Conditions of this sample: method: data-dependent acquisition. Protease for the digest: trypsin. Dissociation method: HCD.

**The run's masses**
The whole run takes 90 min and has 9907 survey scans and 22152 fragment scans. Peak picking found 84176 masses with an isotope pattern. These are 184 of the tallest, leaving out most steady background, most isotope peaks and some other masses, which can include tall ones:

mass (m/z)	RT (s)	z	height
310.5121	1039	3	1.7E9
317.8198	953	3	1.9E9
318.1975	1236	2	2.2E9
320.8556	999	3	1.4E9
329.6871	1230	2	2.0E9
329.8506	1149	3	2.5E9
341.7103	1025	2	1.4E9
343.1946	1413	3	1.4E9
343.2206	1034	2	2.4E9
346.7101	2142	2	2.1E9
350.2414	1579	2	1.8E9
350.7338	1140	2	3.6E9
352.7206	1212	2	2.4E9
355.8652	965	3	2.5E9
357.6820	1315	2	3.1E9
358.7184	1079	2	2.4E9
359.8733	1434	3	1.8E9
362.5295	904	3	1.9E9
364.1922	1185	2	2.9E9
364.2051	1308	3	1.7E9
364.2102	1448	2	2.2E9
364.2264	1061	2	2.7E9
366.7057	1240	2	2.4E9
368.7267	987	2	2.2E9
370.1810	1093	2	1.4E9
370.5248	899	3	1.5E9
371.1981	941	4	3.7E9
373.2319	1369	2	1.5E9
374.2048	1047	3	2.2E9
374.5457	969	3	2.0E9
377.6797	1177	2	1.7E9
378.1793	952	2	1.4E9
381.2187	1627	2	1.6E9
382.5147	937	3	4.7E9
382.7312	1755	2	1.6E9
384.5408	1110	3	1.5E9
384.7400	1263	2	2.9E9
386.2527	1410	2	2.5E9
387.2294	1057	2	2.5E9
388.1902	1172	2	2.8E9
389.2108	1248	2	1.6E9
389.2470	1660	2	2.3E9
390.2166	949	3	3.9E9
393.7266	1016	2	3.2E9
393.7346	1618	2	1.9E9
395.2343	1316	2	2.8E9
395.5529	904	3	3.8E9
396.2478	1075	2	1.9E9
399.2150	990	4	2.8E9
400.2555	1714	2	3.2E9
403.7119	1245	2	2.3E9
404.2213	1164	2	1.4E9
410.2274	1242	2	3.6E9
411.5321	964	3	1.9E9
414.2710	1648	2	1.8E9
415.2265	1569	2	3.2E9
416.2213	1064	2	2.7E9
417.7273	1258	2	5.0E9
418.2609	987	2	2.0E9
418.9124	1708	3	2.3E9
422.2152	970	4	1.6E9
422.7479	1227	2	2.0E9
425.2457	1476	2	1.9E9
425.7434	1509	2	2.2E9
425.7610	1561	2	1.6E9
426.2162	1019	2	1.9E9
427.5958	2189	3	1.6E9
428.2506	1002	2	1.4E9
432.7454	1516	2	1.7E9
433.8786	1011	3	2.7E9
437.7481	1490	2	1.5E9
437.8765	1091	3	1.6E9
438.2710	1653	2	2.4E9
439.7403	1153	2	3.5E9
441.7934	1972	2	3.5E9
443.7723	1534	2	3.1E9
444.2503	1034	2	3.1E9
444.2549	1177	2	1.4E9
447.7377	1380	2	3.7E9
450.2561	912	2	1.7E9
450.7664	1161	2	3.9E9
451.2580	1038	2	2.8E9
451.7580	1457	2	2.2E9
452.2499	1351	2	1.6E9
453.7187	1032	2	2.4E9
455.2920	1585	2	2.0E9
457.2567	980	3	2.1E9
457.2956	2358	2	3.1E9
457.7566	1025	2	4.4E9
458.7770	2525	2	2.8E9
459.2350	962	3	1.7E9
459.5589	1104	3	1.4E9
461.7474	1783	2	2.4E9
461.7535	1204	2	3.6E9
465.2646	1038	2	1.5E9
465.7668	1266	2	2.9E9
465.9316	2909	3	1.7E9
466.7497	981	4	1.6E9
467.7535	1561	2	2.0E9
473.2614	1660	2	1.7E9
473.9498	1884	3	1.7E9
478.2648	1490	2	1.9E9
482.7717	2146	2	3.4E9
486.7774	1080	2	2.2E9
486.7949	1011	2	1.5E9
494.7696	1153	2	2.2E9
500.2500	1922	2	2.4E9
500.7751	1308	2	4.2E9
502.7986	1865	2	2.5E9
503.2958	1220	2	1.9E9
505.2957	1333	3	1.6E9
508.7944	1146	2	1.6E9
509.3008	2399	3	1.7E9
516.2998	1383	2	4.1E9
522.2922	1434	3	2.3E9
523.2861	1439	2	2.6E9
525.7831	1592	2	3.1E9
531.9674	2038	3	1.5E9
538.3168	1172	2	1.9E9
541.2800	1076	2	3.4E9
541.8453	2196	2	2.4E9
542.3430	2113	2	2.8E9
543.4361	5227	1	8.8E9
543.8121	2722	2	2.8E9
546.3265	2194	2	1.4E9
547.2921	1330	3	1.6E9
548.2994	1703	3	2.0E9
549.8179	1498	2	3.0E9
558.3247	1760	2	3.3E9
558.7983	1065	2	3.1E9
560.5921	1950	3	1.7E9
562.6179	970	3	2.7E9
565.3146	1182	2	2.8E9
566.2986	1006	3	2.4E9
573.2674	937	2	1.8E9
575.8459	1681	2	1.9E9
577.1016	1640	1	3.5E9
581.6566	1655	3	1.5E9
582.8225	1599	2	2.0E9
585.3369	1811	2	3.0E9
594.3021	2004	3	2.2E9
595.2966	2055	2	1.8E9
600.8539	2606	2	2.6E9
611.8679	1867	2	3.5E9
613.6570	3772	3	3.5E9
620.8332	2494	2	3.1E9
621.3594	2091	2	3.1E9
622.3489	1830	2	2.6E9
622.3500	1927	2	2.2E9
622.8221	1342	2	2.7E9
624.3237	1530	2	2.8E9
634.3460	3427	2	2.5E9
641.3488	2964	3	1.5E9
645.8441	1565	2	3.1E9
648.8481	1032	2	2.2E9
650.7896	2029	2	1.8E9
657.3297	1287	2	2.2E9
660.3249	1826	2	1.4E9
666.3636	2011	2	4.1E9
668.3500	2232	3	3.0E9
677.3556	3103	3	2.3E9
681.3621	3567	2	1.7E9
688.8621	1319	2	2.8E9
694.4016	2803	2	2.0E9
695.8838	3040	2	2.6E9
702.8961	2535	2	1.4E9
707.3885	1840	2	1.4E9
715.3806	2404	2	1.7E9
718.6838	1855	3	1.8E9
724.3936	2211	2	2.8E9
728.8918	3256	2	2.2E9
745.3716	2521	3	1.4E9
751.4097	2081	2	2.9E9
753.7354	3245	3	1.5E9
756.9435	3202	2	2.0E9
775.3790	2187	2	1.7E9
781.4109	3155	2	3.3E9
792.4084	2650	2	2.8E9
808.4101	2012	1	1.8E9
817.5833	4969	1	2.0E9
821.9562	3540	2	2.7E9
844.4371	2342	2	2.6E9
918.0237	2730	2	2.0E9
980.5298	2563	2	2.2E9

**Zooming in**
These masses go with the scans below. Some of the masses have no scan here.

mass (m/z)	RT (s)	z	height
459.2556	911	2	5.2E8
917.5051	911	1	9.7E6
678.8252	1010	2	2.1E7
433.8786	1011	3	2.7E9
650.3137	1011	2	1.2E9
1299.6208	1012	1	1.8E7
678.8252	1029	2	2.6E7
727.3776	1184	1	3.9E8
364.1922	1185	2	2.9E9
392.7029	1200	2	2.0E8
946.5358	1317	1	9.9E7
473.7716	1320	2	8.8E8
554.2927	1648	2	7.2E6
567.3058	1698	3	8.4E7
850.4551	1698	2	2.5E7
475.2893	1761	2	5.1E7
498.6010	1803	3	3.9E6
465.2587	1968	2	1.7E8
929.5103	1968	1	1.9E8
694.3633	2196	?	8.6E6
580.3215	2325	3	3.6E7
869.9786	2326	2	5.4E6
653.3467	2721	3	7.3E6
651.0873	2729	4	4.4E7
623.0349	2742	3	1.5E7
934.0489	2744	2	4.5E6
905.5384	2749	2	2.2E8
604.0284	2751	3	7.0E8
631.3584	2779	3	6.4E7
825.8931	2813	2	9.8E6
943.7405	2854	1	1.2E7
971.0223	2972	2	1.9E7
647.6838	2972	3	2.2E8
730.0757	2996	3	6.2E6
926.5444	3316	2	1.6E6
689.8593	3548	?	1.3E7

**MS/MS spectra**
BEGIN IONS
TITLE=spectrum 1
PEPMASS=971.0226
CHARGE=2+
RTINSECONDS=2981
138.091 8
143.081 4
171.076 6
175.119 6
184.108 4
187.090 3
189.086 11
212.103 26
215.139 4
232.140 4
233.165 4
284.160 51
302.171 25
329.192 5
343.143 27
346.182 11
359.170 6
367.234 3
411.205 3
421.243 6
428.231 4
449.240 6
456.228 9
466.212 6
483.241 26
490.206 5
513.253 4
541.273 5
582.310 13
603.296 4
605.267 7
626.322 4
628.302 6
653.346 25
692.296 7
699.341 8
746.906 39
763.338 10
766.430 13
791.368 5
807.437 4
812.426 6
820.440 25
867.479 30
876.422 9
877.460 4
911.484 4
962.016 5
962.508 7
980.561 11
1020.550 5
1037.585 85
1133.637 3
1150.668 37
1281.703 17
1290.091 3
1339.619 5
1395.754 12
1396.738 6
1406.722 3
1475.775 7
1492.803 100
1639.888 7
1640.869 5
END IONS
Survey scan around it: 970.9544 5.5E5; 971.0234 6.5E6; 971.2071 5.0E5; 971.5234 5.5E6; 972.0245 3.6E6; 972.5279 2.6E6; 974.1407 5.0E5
Peptide call: STIFPNMIGLTIAVHNGR (firm)
Assigned peaks:
mz,ion
175.12,y1
232.14,y2
346.18,y3
483.24,y4
582.31,y5
653.35,y6
766.43,y7
867.48,y8
980.56,y9
1037.59,y10
1150.67,y11
1281.70,y12
1395.75,y13
1492.80,y14
746.91,y14²⁺
820.44,y15²⁺
189.09,b2
302.17,b3
449.24,b4
791.37,b7
466.21,y4-NH3
1020.55,y10-NH3
1133.64,y11-NH3
1475.78,y14-NH3
171.08,b2-H2O
284.16,b3-H2O
421.24,a4
962.02,parent-H2O²⁺
962.51,parent-NH3²⁺
184.11,internal-PN-CO
212.10,internal-PN
215.14,internal-TI
343.14,internal-PNM
359.17,internal-FPN
456.23,internal-PNMI

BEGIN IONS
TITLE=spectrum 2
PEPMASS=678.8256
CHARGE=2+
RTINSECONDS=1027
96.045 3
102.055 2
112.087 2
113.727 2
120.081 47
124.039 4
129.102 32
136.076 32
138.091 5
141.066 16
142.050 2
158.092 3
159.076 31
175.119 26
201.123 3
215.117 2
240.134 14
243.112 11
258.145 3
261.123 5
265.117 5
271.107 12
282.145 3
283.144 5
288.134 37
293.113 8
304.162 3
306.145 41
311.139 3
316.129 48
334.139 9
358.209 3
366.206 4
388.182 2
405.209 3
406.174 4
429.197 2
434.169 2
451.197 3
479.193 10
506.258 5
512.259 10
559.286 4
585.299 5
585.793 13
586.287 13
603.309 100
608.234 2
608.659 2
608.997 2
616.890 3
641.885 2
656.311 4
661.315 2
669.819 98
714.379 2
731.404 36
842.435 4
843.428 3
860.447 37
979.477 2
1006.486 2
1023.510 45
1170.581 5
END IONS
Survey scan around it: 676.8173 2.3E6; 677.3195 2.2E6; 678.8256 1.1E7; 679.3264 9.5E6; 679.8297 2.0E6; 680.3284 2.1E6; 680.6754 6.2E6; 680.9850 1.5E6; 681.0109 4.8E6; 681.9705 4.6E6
Peptide call: [Carbamidomethyl]-EFYEKPTTER (fair); E[Carbamidomethyl]FYEKPTTER (speculative)
Assigned peaks (first sequence):
mz,ion
175.12,y1
304.16,y2
405.21,y3
506.26,y4
603.31,y5
731.40,y6
366.21,y6²⁺
860.45,y7
1023.51,y8
512.26,y8²⁺
1170.58,y9
585.79,y9²⁺
334.14,b2
158.09,y1-NH3
388.18,y3-NH3
585.30,y5-H2O
586.29,y5-NH3
714.38,y6-NH3
842.44,y7-H2O
843.43,y7-NH3
1006.49,y8-NH3
316.13,b2-H2O
479.19,b3-H2O
608.23,b4-H2O
159.08,a1
306.15,a2
669.82,parent-H2O²⁺
240.13,internal-EK-H2O
258.15,internal-EK
265.12,internal-YE-CO
283.14,internal-FY-CO
293.11,internal-YE
311.14,internal-FY
429.20,internal-PTTE
102.06,E immonium
112.09,R-NH3 immonium
120.08,F immonium
136.08,Y immonium

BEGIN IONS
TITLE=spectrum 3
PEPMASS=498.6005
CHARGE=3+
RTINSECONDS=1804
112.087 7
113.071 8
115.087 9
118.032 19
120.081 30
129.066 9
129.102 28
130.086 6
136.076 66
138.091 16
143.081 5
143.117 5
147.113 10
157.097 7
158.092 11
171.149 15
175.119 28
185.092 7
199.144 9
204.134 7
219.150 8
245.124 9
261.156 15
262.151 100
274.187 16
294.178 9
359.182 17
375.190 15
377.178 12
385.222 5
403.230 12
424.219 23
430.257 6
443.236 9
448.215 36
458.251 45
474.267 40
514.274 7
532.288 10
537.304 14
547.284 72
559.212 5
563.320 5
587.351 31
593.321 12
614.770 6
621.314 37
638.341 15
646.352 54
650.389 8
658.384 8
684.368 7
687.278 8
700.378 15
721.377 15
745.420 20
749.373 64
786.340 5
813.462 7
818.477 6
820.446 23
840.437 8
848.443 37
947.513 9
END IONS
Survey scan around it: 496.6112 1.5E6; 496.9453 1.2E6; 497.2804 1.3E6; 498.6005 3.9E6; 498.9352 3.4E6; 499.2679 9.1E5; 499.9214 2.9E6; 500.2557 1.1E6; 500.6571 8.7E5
Peptide call: [Carbamidomethyl]-RPFYQVVVADSR (fair)
Assigned peaks:
mz,ion
175.12,y1
262.15,y2
377.18,y3
448.22,y4
547.28,y5
646.35,y6
745.42,y7
458.25,b3
621.31,b4
749.37,b5
375.19,b5²⁺
848.44,b6
947.51,b7
158.09,y1-NH3
245.12,y2-NH3
430.26,a3
593.32,a4
721.38,a5
820.45,a6
171.15,internal-VV-CO
199.14,internal-VV
112.09,R-NH3 immonium
120.08,F immonium
136.08,Y immonium

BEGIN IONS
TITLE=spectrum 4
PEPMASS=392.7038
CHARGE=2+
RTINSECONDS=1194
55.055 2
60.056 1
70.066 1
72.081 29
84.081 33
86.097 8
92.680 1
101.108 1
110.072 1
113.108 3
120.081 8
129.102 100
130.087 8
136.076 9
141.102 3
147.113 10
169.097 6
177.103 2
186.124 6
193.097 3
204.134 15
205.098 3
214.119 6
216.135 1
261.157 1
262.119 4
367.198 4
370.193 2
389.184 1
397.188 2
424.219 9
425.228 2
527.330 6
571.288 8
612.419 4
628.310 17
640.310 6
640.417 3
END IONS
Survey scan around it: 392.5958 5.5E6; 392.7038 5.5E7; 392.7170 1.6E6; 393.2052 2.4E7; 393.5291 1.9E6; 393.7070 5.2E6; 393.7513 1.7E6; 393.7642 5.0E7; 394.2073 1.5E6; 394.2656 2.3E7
Peptide call: [Carbamidomethyl]-VGFGYGK (good)
Assigned peaks:
mz,ion
147.11,y1
204.13,y2
367.20,y3
424.22,y4
571.29,y5
628.31,y6
214.12,b2
130.09,y1-NH3
129.10,a1
186.12,a2
177.10,internal-GF-CO
205.10,internal-GF
262.12,internal-GFG
72.08,V immonium
84.08,K-NH3 immonium
101.11,K immonium
120.08,F immonium
136.08,Y immonium

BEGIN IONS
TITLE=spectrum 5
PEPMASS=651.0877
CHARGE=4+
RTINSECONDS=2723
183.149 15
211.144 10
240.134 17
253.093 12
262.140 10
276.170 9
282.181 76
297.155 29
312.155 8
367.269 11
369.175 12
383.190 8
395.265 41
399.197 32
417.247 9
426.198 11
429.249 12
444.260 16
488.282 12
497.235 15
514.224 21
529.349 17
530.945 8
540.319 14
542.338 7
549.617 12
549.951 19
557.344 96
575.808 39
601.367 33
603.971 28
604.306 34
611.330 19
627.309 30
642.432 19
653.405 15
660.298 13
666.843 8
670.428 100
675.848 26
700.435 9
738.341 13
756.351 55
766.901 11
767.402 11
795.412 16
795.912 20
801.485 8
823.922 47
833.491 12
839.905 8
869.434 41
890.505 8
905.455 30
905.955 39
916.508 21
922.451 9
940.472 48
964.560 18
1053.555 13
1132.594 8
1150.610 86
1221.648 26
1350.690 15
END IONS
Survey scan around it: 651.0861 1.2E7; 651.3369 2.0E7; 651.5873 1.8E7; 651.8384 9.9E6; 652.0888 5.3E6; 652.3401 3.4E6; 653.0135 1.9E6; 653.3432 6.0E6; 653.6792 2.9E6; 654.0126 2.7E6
Peptide call: not identified

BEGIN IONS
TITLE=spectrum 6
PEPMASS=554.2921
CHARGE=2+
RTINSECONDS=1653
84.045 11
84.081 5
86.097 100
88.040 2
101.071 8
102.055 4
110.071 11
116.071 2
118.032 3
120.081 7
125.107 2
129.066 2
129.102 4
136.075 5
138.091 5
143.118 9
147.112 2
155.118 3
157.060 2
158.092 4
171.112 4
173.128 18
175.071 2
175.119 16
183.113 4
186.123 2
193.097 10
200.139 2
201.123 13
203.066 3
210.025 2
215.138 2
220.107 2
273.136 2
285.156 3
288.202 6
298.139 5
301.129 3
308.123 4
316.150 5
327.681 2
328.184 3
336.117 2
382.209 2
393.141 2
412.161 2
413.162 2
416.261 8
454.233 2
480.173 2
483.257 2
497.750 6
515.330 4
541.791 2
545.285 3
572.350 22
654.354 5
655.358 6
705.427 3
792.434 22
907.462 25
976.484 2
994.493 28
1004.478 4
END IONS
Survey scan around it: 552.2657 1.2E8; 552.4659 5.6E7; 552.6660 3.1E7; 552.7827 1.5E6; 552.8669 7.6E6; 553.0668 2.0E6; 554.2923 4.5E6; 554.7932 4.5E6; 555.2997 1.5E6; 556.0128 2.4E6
Peptide call: unknown

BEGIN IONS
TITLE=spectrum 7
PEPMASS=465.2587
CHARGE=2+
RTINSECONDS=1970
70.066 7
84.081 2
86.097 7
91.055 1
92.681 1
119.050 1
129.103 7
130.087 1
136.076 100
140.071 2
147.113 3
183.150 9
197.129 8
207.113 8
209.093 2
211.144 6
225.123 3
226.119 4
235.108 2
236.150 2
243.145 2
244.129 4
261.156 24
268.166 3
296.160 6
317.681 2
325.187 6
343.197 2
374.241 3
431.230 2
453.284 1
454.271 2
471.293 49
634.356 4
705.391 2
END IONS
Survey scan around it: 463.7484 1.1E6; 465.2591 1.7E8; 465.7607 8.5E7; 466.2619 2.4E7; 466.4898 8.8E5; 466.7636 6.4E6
Peptide call: [Gln->pyro-Glu]-QLAYPINK (firm)
Assigned peaks:
mz,ion
147.11,y1
261.16,y2
374.24,y3
471.29,y4
236.15,y4²⁺
634.36,y5
317.68,y5²⁺
705.39,y6
225.12,b2
296.16,b3
129.10,y1-H2O
130.09,y1-NH3
243.15,y2-H2O
244.13,y2-NH3
453.28,y4-H2O
454.27,y4-NH3
207.11,b2-H2O
197.13,a2
268.17,a3
183.15,internal-PI-CO
211.14,internal-PI
235.11,internal-AY
325.19,internal-PIN
70.07,P immonium
84.08,K-NH3 immonium
86.10,L/I immonium
136.08,Y immonium

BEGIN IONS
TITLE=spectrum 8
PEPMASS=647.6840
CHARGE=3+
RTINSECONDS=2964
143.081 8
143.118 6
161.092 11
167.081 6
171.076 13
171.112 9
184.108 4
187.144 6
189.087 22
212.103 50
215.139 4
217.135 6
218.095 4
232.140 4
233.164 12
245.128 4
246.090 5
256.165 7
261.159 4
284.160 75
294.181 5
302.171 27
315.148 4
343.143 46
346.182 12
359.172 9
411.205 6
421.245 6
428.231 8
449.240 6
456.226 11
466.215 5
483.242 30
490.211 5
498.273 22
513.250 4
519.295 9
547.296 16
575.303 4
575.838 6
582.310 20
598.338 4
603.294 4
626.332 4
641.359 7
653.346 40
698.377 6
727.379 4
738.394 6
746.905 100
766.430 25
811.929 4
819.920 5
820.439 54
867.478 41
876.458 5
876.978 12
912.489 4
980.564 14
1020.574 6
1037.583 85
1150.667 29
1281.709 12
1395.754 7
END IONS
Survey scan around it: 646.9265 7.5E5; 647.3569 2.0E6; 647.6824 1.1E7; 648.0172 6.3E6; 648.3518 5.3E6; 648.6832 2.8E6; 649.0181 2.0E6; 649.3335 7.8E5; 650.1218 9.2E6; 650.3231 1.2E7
The same neutral mass as scan 1, at another charge and at about the same time. Recurring here: that scan's y8, y9, y10, y11, y12, y13, y14²⁺ and y15²⁺.
Peptide call: STIFPNMIGLTIAVHNGR (firm)
Assigned peaks:
mz,ion
232.14,y2
346.18,y3
483.24,y4
582.31,y5
653.35,y6
766.43,y7
867.48,y8
980.56,y9
1037.58,y10
519.30,y10²⁺
1150.67,y11
575.84,y11²⁺
1281.71,y12
641.36,y12²⁺
1395.75,y13
698.38,y13²⁺
746.91,y14²⁺
820.44,y15²⁺
547.30,y15³⁺
876.98,y16²⁺
189.09,b2
302.17,b3
449.24,b4
466.22,y4-NH3
738.39,y14-NH3²⁺
811.93,y15-NH3²⁺
171.08,b2-H2O
284.16,b3-H2O
161.09,a2
421.25,a4
143.12,internal-IG-CO
171.11,internal-IG
184.11,internal-PN-CO
187.14,internal-TI-CO
212.10,internal-PN
215.14,internal-TI
217.14,internal-FP-CO
218.10,internal-NM-CO
233.16,internal-IF-CO
245.13,internal-FP
246.09,internal-NM
261.16,internal-IF
343.14,internal-PNM
359.17,internal-FPN
456.23,internal-PNMI
490.21,internal-FPNM
513.25,internal-PNMIG
626.33,internal-PNMIGL

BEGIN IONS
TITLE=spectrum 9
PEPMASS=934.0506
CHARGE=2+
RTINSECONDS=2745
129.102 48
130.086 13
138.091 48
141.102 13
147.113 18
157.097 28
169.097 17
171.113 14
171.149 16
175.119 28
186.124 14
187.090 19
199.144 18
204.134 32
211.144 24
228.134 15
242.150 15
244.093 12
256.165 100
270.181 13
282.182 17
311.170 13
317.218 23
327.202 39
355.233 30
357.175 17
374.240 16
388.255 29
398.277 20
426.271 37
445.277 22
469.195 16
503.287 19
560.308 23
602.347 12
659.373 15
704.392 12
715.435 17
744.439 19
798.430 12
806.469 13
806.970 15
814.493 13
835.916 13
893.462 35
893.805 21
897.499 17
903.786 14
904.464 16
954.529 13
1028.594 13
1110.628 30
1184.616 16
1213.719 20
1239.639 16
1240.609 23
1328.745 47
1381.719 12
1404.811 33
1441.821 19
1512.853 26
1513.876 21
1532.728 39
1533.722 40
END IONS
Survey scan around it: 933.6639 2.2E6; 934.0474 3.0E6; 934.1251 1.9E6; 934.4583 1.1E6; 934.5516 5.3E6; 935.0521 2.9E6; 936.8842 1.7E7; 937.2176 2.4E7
Peptide call: unknown

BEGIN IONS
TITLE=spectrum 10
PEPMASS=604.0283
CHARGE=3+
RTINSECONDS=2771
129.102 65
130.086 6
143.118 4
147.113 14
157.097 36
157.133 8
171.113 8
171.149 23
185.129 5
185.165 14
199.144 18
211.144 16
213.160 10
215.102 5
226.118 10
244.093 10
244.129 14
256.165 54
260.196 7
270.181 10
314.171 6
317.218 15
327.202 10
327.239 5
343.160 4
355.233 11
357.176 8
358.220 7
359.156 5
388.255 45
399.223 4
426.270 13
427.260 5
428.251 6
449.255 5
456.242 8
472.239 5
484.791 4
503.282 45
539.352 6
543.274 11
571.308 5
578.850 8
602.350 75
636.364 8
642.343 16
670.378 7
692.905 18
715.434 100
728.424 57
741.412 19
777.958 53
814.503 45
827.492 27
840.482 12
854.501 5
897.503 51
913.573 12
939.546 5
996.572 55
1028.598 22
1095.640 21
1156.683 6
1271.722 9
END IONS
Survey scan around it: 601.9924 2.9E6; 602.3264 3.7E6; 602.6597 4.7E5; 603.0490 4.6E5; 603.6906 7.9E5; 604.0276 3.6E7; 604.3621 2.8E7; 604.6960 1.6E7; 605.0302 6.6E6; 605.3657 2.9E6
Peptide call: GVVVAIDKDVVLVDAGLK (firm)
Assigned peaks:
mz,ion
147.11,y1
260.20,y2
317.22,y3
388.26,y4
503.28,y5
602.35,y6
715.43,y7
358.22,y7²⁺
814.50,y8
913.57,y9
1028.60,y10
1156.68,y11
578.85,y11²⁺
1271.72,y12
636.36,y12²⁺
692.91,y13²⁺
728.42,y14²⁺
777.96,y15²⁺
827.49,y16²⁺
157.10,b2
256.17,b3
355.23,b4
426.27,b5
539.35,b6
897.50,b9
449.26,b9²⁺
996.57,b10
1095.64,b11
130.09,y1-NH3
129.10,a2
327.24,a4
143.12,internal-VA-CO
157.13,internal-AI-CO
171.11,internal-VA
171.15,internal-VV-CO
185.13,internal-AI
185.17,internal-VL-CO
199.14,internal-VV
213.16,internal-VL
215.10,internal-DV
244.09,internal-DAG
244.13,internal-DK
270.18,internal-VVA
314.17,internal-DVV
343.16,internal-VDAG
357.18,internal-DAGL
359.16,internal-DKD
399.22,internal-VAID
428.25,internal-AIDK
472.24,internal-IDKD

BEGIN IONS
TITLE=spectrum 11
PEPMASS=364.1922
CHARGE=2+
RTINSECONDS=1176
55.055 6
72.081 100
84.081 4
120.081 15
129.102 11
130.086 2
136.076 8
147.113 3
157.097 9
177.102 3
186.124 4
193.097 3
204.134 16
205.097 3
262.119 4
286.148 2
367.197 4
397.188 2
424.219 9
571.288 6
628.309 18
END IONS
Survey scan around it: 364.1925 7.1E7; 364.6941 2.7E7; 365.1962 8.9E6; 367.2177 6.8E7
Relative to scan 4, the neutral mass is about 57.02 Da lighter. Recurring here: scan 4's y1, y2, y3, y4, y5 and y6. Moved by the same mass: scan 4's b2 to 157.10.
Peptide call: VGFGYGK (firm)
Assigned peaks:
mz,ion
147.11,y1
204.13,y2
367.20,y3
424.22,y4
571.29,y5
286.15,y5²⁺
628.31,y6
157.10,b2
130.09,y1-NH3
186.12,y2-H2O
129.10,a2
177.10,internal-GF-CO
205.10,internal-GF
262.12,internal-GFG
72.08,V immonium
84.08,K-NH3 immonium
120.08,F immonium
136.08,Y immonium

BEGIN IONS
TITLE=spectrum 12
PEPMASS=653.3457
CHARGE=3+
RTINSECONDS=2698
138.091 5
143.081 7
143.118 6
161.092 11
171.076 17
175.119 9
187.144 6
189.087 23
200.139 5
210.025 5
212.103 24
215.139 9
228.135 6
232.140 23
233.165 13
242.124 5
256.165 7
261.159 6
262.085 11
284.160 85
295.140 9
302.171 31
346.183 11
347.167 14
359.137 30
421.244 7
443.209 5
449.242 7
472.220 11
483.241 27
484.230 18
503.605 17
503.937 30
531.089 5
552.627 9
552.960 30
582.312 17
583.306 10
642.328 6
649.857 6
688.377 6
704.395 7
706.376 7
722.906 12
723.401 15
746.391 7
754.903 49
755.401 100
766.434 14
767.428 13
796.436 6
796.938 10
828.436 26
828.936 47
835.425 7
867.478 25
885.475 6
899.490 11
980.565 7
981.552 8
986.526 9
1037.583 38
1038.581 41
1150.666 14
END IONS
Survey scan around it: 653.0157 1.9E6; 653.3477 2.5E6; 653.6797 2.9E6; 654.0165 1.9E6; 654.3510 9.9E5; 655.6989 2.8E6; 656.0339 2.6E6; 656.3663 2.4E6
Peptide call: STIFPN[Deamidated]M[Oxidation]IGLTIAVHNGR (tentative); STIFPNM[Oxidation]IGLTIAVHNGR picked at isotope +1 (speculative)
Assigned peaks (first sequence):
mz,ion
175.12,y1
232.14,y2
346.18,y3
483.24,y4
242.12,y4²⁺
582.31,y5
766.43,y7
867.48,y8
980.57,y9
1037.58,y10
1150.67,y11
755.40,y14²⁺
828.94,y15²⁺
885.48,y16²⁺
189.09,b2
302.17,b3
449.24,b4
723.40,y14-CH4SO²⁺
746.39,y14-H2O²⁺
171.08,b2-H2O
284.16,b3-H2O
161.09,a2
421.24,a4
187.14,internal-TI-CO
215.14,internal-TI
233.17,internal-IF-CO
261.16,internal-IF
1038.58,y10+i

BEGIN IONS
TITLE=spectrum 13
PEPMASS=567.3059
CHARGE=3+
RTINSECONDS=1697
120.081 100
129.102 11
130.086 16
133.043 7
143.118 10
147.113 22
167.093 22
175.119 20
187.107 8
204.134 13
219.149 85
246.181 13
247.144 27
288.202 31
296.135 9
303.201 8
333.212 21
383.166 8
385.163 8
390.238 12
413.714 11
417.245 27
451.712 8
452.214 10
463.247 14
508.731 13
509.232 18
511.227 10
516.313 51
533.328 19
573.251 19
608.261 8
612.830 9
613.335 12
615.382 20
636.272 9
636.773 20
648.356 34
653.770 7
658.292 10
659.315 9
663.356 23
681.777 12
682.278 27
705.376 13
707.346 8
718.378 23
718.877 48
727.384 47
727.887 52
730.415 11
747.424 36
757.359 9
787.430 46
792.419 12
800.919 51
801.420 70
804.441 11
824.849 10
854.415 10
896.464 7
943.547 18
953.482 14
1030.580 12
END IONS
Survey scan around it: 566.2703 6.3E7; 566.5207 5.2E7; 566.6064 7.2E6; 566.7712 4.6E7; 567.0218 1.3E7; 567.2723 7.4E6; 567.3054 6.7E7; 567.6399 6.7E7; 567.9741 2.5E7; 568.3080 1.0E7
Peptide call: VFQTH[Carbamidomethyl]SPVVDSISVK (good)
Assigned peaks:
mz,ion
147.11,y1
246.18,y2
333.21,y3
533.33,y5
648.36,y6
747.42,y7
943.55,y9
1030.58,y10
612.83,y11²⁺
663.36,y12²⁺
727.38,y13²⁺
800.92,y14²⁺
247.14,b2
757.36,b6
854.42,b7
953.48,b8
129.10,y1-H2O
130.09,y1-NH3
718.38,y13-H2O²⁺
718.88,y13-NH3²⁺
219.15,a2
187.11,internal-SV
296.14,internal-TH[Carbamidomethyl]
383.17,internal-TH[Carbamidomethyl]S
511.23,internal-QTH[Carbamidomethyl]S
120.08,F immonium
613.34,y11²⁺+i
727.89,y13²⁺+i
801.42,y14²⁺+i

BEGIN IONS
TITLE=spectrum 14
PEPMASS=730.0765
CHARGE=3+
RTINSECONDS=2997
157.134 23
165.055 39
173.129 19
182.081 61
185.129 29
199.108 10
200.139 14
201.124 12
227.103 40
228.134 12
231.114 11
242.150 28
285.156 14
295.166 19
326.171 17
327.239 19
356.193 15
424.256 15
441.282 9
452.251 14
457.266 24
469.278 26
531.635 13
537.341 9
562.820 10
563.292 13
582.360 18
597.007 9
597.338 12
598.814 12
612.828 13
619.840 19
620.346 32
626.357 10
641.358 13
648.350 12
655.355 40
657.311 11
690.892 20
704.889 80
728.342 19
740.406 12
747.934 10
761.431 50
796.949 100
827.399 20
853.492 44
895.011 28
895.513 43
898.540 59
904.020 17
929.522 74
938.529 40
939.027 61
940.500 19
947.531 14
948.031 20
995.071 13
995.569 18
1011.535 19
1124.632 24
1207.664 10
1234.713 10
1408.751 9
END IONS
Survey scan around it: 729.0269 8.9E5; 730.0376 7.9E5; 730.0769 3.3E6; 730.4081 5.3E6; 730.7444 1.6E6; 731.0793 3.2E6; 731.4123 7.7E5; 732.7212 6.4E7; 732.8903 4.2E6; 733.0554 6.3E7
Peptide call: IAGINIPDHK[Acetyl]HAVIALTSIY (firm)
Assigned peaks:
mz,ion
182.08,y1
295.17,y2
185.13,b2
242.15,b3
469.28,b5
582.36,b6
619.84,b11²⁺
655.36,b12²⁺
704.89,b13²⁺
761.43,b14²⁺
796.95,b15²⁺
853.49,b16²⁺
904.02,b17²⁺
947.53,b18²⁺
452.25,b5-NH3
895.01,b17-H2O²⁺
938.53,b18-H2O²⁺
939.03,b18-NH3²⁺
995.07,b19-H2O²⁺
995.57,b19-NH3²⁺
157.13,a2
441.28,a5
173.13,internal-SI-CO
200.14,internal-IN-CO
201.12,internal-SI
228.13,internal-IN
285.16,internal-GIN
326.17,internal-IPD
356.19,internal-AGIN
657.31,internal-PDHK[Acetyl]H
895.51,b17-H2O²⁺+i
948.03,b18²⁺+i

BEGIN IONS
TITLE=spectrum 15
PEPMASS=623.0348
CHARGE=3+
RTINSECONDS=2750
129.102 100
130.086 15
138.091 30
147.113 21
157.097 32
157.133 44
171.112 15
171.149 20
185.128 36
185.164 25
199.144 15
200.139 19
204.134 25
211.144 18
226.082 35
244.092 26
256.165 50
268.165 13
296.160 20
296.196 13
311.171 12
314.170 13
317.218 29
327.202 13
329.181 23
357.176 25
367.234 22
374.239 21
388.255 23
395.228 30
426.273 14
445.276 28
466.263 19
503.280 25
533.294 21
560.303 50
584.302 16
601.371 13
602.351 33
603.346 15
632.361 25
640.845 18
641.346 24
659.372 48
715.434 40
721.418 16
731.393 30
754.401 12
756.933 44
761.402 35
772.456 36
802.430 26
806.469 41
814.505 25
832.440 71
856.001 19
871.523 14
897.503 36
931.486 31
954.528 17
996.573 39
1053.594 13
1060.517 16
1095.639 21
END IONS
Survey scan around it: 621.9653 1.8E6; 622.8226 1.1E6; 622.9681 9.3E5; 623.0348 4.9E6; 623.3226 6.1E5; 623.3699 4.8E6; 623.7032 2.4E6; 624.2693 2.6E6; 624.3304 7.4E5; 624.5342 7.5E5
Against scan 10, the neutral mass is about 57.02 Da heavier. The peaks in common include that scan's b3, b5, b9, b10, b11, y1, y3 and y4. Moved by the same mass, divided by the ion's charge: scan 10's y5 to 560.30, y6 to 659.37, y7 to 772.46, y8 to 871.52, y13²⁺ to 721.42.
Peptide call: GVVVAIDKDVVLVD[Carbamidomethyl]AGLK (tentative)
Assigned peaks:
mz,ion
147.11,y1
317.22,y3
388.26,y4
560.30,y5
659.37,y6
772.46,y7
871.52,y8
721.42,y13²⁺
756.93,y14²⁺
806.47,y15²⁺
856.00,y16²⁺
157.10,b2
256.17,b3
426.27,b5
897.50,b9
996.57,b10
1095.64,b11
130.09,y1-NH3
129.10,a2
314.17,internal-DVV

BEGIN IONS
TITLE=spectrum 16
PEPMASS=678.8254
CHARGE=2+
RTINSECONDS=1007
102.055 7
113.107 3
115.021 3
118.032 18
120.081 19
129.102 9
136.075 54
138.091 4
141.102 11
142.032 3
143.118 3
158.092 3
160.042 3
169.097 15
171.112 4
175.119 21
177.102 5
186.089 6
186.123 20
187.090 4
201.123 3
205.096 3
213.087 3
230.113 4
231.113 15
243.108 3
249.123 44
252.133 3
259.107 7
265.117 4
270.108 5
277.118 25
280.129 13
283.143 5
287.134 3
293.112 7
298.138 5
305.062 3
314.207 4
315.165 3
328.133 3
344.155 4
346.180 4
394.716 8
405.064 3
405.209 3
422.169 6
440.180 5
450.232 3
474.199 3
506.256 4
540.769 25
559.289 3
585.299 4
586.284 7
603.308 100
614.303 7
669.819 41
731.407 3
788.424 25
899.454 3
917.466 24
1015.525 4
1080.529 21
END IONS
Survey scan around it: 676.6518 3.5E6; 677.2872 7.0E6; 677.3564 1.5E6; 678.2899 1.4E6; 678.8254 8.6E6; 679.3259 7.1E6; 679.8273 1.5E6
Peptide call: EFYEK[Carbamidomethyl]PTTER (fair)
Assigned peaks:
mz,ion
175.12,y1
405.21,y3
506.26,y4
603.31,y5
788.42,y6
394.72,y6²⁺
917.47,y7
1080.53,y8
540.77,y8²⁺
614.30,y9²⁺
277.12,b2
440.18,b3
158.09,y1-NH3
287.13,y2-NH3
585.30,y5-H2O
586.28,y5-NH3
899.45,y7-H2O
450.23,y7-H2O²⁺
259.11,b2-H2O
422.17,b3-H2O
102.06,a1
249.12,a2
669.82,parent-H2O²⁺
265.12,internal-YE-CO
293.11,internal-YE
315.17,internal-EK[Carbamidomethyl]
120.08,F immonium
136.08,Y immonium

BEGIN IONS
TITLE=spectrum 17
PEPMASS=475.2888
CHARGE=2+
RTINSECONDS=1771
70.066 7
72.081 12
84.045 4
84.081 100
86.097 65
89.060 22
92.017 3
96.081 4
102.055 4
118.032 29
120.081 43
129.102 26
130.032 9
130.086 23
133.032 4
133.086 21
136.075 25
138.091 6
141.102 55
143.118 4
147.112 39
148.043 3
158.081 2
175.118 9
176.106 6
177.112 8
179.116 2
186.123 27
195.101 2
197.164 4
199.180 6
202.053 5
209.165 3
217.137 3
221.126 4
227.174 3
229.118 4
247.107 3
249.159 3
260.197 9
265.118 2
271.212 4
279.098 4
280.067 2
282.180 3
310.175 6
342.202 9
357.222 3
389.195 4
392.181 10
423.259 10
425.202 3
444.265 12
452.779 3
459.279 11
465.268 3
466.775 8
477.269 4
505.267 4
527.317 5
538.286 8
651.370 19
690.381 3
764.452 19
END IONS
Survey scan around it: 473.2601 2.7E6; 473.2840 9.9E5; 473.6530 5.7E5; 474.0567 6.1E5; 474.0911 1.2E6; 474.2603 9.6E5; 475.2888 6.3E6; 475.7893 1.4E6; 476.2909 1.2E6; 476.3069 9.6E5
Peptide call: [Carbamidomethyl]-KLLDYLK (tentative); K[Carbamidomethyl]LLDYLK (speculative)
Assigned peaks (first sequence):
mz,ion
147.11,y1
260.20,y2
423.26,y3
538.29,y4
651.37,y5
764.45,y6
186.12,b1
527.32,b4
690.38,b5
129.10,y1-H2O
130.09,y1-NH3
282.18,b2-NH3
271.21,a2
466.78,parent-NH3²⁺
342.20,internal-LLD
392.18,internal-LDY
505.27,internal-LLDY
84.08,K-NH3 immonium
86.10,L/I immonium
136.08,Y immonium

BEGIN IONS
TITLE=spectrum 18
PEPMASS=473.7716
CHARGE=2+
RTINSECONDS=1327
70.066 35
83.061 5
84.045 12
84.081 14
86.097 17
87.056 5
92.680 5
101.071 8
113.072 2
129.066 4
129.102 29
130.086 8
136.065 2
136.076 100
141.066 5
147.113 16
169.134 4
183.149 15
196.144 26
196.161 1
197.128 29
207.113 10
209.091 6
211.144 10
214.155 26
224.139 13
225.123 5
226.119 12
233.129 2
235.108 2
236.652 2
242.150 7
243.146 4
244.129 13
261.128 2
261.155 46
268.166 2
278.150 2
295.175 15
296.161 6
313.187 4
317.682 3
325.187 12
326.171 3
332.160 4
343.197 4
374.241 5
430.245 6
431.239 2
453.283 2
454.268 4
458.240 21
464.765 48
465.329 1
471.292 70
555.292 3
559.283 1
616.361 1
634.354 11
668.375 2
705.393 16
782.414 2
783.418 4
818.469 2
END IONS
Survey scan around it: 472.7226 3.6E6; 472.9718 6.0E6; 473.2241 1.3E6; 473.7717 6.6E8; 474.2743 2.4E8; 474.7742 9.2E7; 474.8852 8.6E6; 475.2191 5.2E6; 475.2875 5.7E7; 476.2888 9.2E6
Compared with scan 7, this peptide measures about 17.03 Da heavier. Recurring here: that scan's y1, y2, y3, y4, y5, y5²⁺ and y6. Moved by the same mass: that scan's b2 to 242.15, b3 to 313.19.
Peptide call: QLAYPINK (firm)
Assigned peaks:
mz,ion
147.11,y1
261.16,y2
374.24,y3
471.29,y4
634.35,y5
317.68,y5²⁺
705.39,y6
818.47,y7
242.15,b2
313.19,b3
129.10,y1-H2O
130.09,y1-NH3
243.15,y2-H2O
244.13,y2-NH3
453.28,y4-H2O
454.27,y4-NH3
224.14,b2-H2O
225.12,b2-NH3
295.18,b3-H2O
296.16,b3-NH3
458.24,b4-H2O
555.29,b5-H2O
668.38,b6-H2O
782.41,b7-H2O
101.07,a1
214.16,a2
464.77,parent-H2O²⁺
183.15,internal-PI-CO
207.11,internal-AY-CO
211.14,internal-PI
235.11,internal-AY
325.19,internal-PIN
332.16,internal-AYP
70.07,P immonium
84.05,Q-NH3 immonium
84.08,K-NH3 immonium
86.10,L/I immonium
87.06,N immonium
136.08,Y immonium

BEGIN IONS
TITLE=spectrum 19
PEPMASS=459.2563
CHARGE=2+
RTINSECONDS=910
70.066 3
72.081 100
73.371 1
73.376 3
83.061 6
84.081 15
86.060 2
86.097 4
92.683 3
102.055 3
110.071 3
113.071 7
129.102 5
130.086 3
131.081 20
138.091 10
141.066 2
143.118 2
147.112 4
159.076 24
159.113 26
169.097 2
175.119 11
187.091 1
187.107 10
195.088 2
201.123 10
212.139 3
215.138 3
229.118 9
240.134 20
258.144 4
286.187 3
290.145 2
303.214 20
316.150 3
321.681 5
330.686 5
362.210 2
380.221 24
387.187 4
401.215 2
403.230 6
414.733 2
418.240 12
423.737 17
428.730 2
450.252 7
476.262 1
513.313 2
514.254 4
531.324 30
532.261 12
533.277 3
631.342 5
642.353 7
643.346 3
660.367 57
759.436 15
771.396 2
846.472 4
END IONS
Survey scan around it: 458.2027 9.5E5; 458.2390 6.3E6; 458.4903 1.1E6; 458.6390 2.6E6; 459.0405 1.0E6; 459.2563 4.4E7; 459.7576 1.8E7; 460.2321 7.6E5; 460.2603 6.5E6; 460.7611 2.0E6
Peptide call: ASVEIDRK (firm)
Assigned peaks:
mz,ion
147.11,y1
303.21,y2
418.24,y3
531.32,y4
660.37,y5
330.69,y5²⁺
759.44,y6
380.22,y6²⁺
846.47,y7
423.74,y7²⁺
159.08,b2
258.14,b3
387.19,b4
771.40,b7
129.10,y1-H2O
130.09,y1-NH3
286.19,y2-NH3
401.22,y3-NH3
513.31,y4-H2O
642.35,y5-H2O
643.35,y5-NH3
321.68,y5-H2O²⁺
414.73,y7-H2O²⁺
141.07,b2-H2O
240.13,b3-H2O
131.08,a2
450.25,parent-H2O²⁺
159.11,internal-SV-CO
169.10,internal-SV-H2O
187.11,internal-SV
201.12,internal-VE-CO
229.12,internal-VE
316.15,internal-SVE
72.08,V immonium
84.08,K-NH3 immonium
86.10,L/I immonium
102.06,E immonium

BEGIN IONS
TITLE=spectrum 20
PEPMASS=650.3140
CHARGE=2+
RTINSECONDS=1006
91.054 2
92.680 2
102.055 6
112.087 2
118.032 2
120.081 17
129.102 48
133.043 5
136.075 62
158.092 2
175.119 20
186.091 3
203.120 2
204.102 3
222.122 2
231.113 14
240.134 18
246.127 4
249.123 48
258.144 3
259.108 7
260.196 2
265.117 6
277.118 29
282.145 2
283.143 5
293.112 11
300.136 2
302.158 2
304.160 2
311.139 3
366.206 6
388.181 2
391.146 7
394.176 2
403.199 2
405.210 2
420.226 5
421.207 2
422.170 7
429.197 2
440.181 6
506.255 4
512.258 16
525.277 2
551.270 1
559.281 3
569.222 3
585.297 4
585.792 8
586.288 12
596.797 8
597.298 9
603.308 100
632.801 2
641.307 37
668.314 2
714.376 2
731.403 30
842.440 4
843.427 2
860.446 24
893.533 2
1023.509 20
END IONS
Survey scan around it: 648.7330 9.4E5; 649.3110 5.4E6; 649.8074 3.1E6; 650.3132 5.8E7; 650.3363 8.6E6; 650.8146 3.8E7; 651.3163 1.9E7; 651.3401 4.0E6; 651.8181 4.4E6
Peptide call: EFYEKPTTER (firm)
Assigned peaks:
mz,ion
175.12,y1
304.16,y2
405.21,y3
506.26,y4
603.31,y5
302.16,y5²⁺
731.40,y6
366.21,y6²⁺
860.45,y7
1023.51,y8
512.26,y8²⁺
585.79,y9²⁺
277.12,b2
440.18,b3
569.22,b4
158.09,y1-NH3
388.18,y3-NH3
585.30,y5-H2O
586.29,y5-NH3
714.38,y6-NH3
842.44,y7-H2O
843.43,y7-NH3
259.11,b2-H2O
422.17,b3-H2O
102.06,a1
249.12,a2
641.31,parent-H2O²⁺
240.13,internal-EK-H2O
258.14,internal-EK
265.12,internal-YE-CO
283.14,internal-FY-CO
293.11,internal-YE
311.14,internal-FY
403.20,internal-YEK-H2O
421.21,internal-YEK
429.20,internal-PTTE
112.09,R-NH3 immonium
120.08,F immonium
136.08,Y immonium

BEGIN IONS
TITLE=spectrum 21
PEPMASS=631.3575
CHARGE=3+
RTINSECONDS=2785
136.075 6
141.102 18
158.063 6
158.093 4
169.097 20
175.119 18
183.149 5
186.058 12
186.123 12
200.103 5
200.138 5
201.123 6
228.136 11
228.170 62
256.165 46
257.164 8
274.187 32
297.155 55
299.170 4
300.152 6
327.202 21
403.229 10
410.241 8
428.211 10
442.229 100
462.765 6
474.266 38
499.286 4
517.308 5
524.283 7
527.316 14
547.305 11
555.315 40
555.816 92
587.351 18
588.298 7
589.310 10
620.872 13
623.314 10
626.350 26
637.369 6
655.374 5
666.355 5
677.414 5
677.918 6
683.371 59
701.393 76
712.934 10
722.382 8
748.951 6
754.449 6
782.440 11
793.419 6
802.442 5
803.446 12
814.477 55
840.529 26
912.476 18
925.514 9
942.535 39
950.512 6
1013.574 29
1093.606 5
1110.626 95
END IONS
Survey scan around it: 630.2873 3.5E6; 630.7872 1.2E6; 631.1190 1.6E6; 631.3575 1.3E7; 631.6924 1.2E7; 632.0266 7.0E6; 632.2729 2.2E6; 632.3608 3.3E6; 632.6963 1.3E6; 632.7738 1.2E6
Peptide call: [Carbamidomethyl]-VVADIAGVPAQINIAEVR (fair)
Assigned peaks:
mz,ion
175.12,y1
274.19,y2
403.23,y3
474.27,y4
587.35,y5
701.39,y6
814.48,y7
942.54,y8
1013.57,y9
1110.63,y10
555.82,y10²⁺
256.17,b2
327.20,b3
442.23,b4
555.32,b5
626.35,b6
683.37,b7
782.44,b8
158.09,y1-NH3
925.51,y8-NH3
462.77,y8-H2O²⁺
1093.61,y10-NH3
547.31,y10-NH3²⁺
228.17,a2
527.32,a5
655.37,a7
754.45,a8
141.10,internal-PA-CO
169.10,internal-PA
200.10,internal-AQ
200.14,internal-IN-CO
228.14,internal-IN
297.16,internal-PAQ
299.17,internal-NIA
300.15,internal-ADI
410.24,internal-PAQI
428.21,internal-NIAE
524.28,internal-PAQIN
637.37,internal-PAQINI

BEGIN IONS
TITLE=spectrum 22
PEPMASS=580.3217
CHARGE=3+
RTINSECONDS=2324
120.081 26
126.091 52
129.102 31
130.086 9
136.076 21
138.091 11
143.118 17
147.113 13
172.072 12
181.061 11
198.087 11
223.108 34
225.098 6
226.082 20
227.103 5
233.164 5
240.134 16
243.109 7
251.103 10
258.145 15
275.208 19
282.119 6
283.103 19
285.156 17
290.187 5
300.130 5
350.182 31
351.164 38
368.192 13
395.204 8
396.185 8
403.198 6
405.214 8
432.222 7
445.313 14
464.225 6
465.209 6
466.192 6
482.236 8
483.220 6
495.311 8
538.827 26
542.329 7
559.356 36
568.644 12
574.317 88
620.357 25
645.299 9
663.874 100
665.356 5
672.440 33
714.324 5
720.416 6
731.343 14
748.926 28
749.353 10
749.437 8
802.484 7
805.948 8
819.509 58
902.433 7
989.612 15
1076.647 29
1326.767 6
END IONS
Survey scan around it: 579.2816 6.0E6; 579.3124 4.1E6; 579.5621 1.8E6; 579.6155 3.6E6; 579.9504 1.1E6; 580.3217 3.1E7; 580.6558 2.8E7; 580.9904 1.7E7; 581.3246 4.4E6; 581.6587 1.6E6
Peptide call: QNGISYSK[Acetyl]FINGLKK (good)
Assigned peaks:
mz,ion
147.11,y1
275.21,y2
445.31,y4
559.36,y5
672.44,y6
819.51,y7
989.61,y8
495.31,y8²⁺
1076.65,y9
538.83,y9²⁺
620.36,y10²⁺
663.87,y11²⁺
720.42,y12²⁺
748.93,y13²⁺
805.95,y14²⁺
243.11,b2
300.13,b3
129.10,y1-H2O
130.09,y1-NH3
542.33,y5-NH3
802.48,y7-NH3
225.10,b2-H2O
226.08,b2-NH3
282.12,b3-H2O
283.10,b3-NH3
395.20,b4-H2O
396.19,b4-NH3
482.24,b5-H2O
483.22,b5-NH3
645.30,b6-H2O
902.43,b8-H2O
574.32,parent-H2O³⁺
172.07,internal-NG
223.11,internal-SY-CO
240.13,internal-SK[Acetyl]-H2O
251.10,internal-SY
258.15,internal-SK[Acetyl]
285.16,internal-NGI
405.21,internal-SK[Acetyl]F
432.22,internal-FING
120.08,F immonium
126.09,K(ac)-NH3 immonium
136.08,Y immonium
143.12,K(ac) immonium

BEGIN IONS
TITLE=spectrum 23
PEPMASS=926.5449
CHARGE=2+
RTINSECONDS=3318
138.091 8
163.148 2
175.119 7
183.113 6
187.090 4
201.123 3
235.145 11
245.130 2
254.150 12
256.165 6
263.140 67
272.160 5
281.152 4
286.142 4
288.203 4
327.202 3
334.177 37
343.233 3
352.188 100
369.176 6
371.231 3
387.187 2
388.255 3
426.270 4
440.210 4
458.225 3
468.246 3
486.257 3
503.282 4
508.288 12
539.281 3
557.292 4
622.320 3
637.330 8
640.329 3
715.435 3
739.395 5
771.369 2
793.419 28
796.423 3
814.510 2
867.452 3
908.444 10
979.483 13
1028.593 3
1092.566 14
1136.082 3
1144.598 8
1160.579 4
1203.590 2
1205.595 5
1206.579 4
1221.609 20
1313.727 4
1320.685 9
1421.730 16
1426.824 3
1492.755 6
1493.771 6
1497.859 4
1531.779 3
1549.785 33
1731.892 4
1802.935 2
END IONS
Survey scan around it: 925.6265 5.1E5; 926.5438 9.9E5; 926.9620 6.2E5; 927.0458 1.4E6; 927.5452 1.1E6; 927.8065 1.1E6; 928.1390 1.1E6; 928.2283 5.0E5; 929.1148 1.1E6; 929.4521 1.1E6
Peptide call: GVVVAIDK[Acetyl]DVVLVDAGLK (tentative)
Assigned peaks:
mz,ion
388.26,y4
503.28,y5
715.44,y7
814.51,y8
1028.59,y10
1313.73,y12
1426.82,y13
1497.86,y14
256.17,b3
426.27,b5
371.23,y4-NH3
486.26,y5-NH3

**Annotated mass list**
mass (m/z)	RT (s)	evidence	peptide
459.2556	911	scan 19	ASVEIDRK
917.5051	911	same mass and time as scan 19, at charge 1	ASVEIDRK
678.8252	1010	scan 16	EFYEK[Carbamidomethyl]PTTER (uncertain)
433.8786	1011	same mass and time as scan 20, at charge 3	EFYEKPTTER
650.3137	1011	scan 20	EFYEKPTTER
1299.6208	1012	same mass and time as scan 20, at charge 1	EFYEKPTTER
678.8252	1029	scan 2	[Carbamidomethyl]-EFYEKPTTER (site uncertain)
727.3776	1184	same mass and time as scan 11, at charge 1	VGFGYGK
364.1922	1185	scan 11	VGFGYGK
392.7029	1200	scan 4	[Carbamidomethyl]-VGFGYGK
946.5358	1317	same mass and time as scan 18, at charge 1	QLAYPINK
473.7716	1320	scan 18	QLAYPINK
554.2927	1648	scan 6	not assigned
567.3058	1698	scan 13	VFQTH[Carbamidomethyl]SPVVDSISVK
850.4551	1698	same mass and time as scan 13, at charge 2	VFQTH[Carbamidomethyl]SPVVDSISVK
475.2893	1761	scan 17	[Carbamidomethyl]-KLLDYLK (site uncertain)
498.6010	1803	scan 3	[Carbamidomethyl]-RPFYQVVVADSR (uncertain)
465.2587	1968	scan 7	[Gln->pyro-Glu]-QLAYPINK
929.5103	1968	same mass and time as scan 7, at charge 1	[Gln->pyro-Glu]-QLAYPINK
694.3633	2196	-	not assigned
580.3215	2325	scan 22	QNGISYSK[Acetyl]FINGLKK
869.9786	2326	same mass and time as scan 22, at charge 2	QNGISYSK[Acetyl]FINGLKK
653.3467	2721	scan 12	STIFPN[Deamidated]M[Oxidation]IGLTIAVHNGR (only a guess)
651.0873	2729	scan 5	not assigned
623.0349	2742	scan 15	GVVVAIDKDVVLVD[Carbamidomethyl]AGLK (uncertain)
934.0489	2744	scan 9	not assigned
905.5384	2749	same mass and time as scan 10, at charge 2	GVVVAIDKDVVLVDAGLK
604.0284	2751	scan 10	GVVVAIDKDVVLVDAGLK
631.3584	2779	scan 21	[Carbamidomethyl]-VVADIAGVPAQINIAEVR (uncertain)
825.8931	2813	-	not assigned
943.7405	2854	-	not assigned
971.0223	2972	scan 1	STIFPNMIGLTIAVHNGR
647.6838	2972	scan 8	STIFPNMIGLTIAVHNGR
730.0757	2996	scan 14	IAGINIPDHK[Acetyl]HAVIALTSIY
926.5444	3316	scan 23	GVVVAIDK[Acetyl]DVVLVDAGLK (only a guess)
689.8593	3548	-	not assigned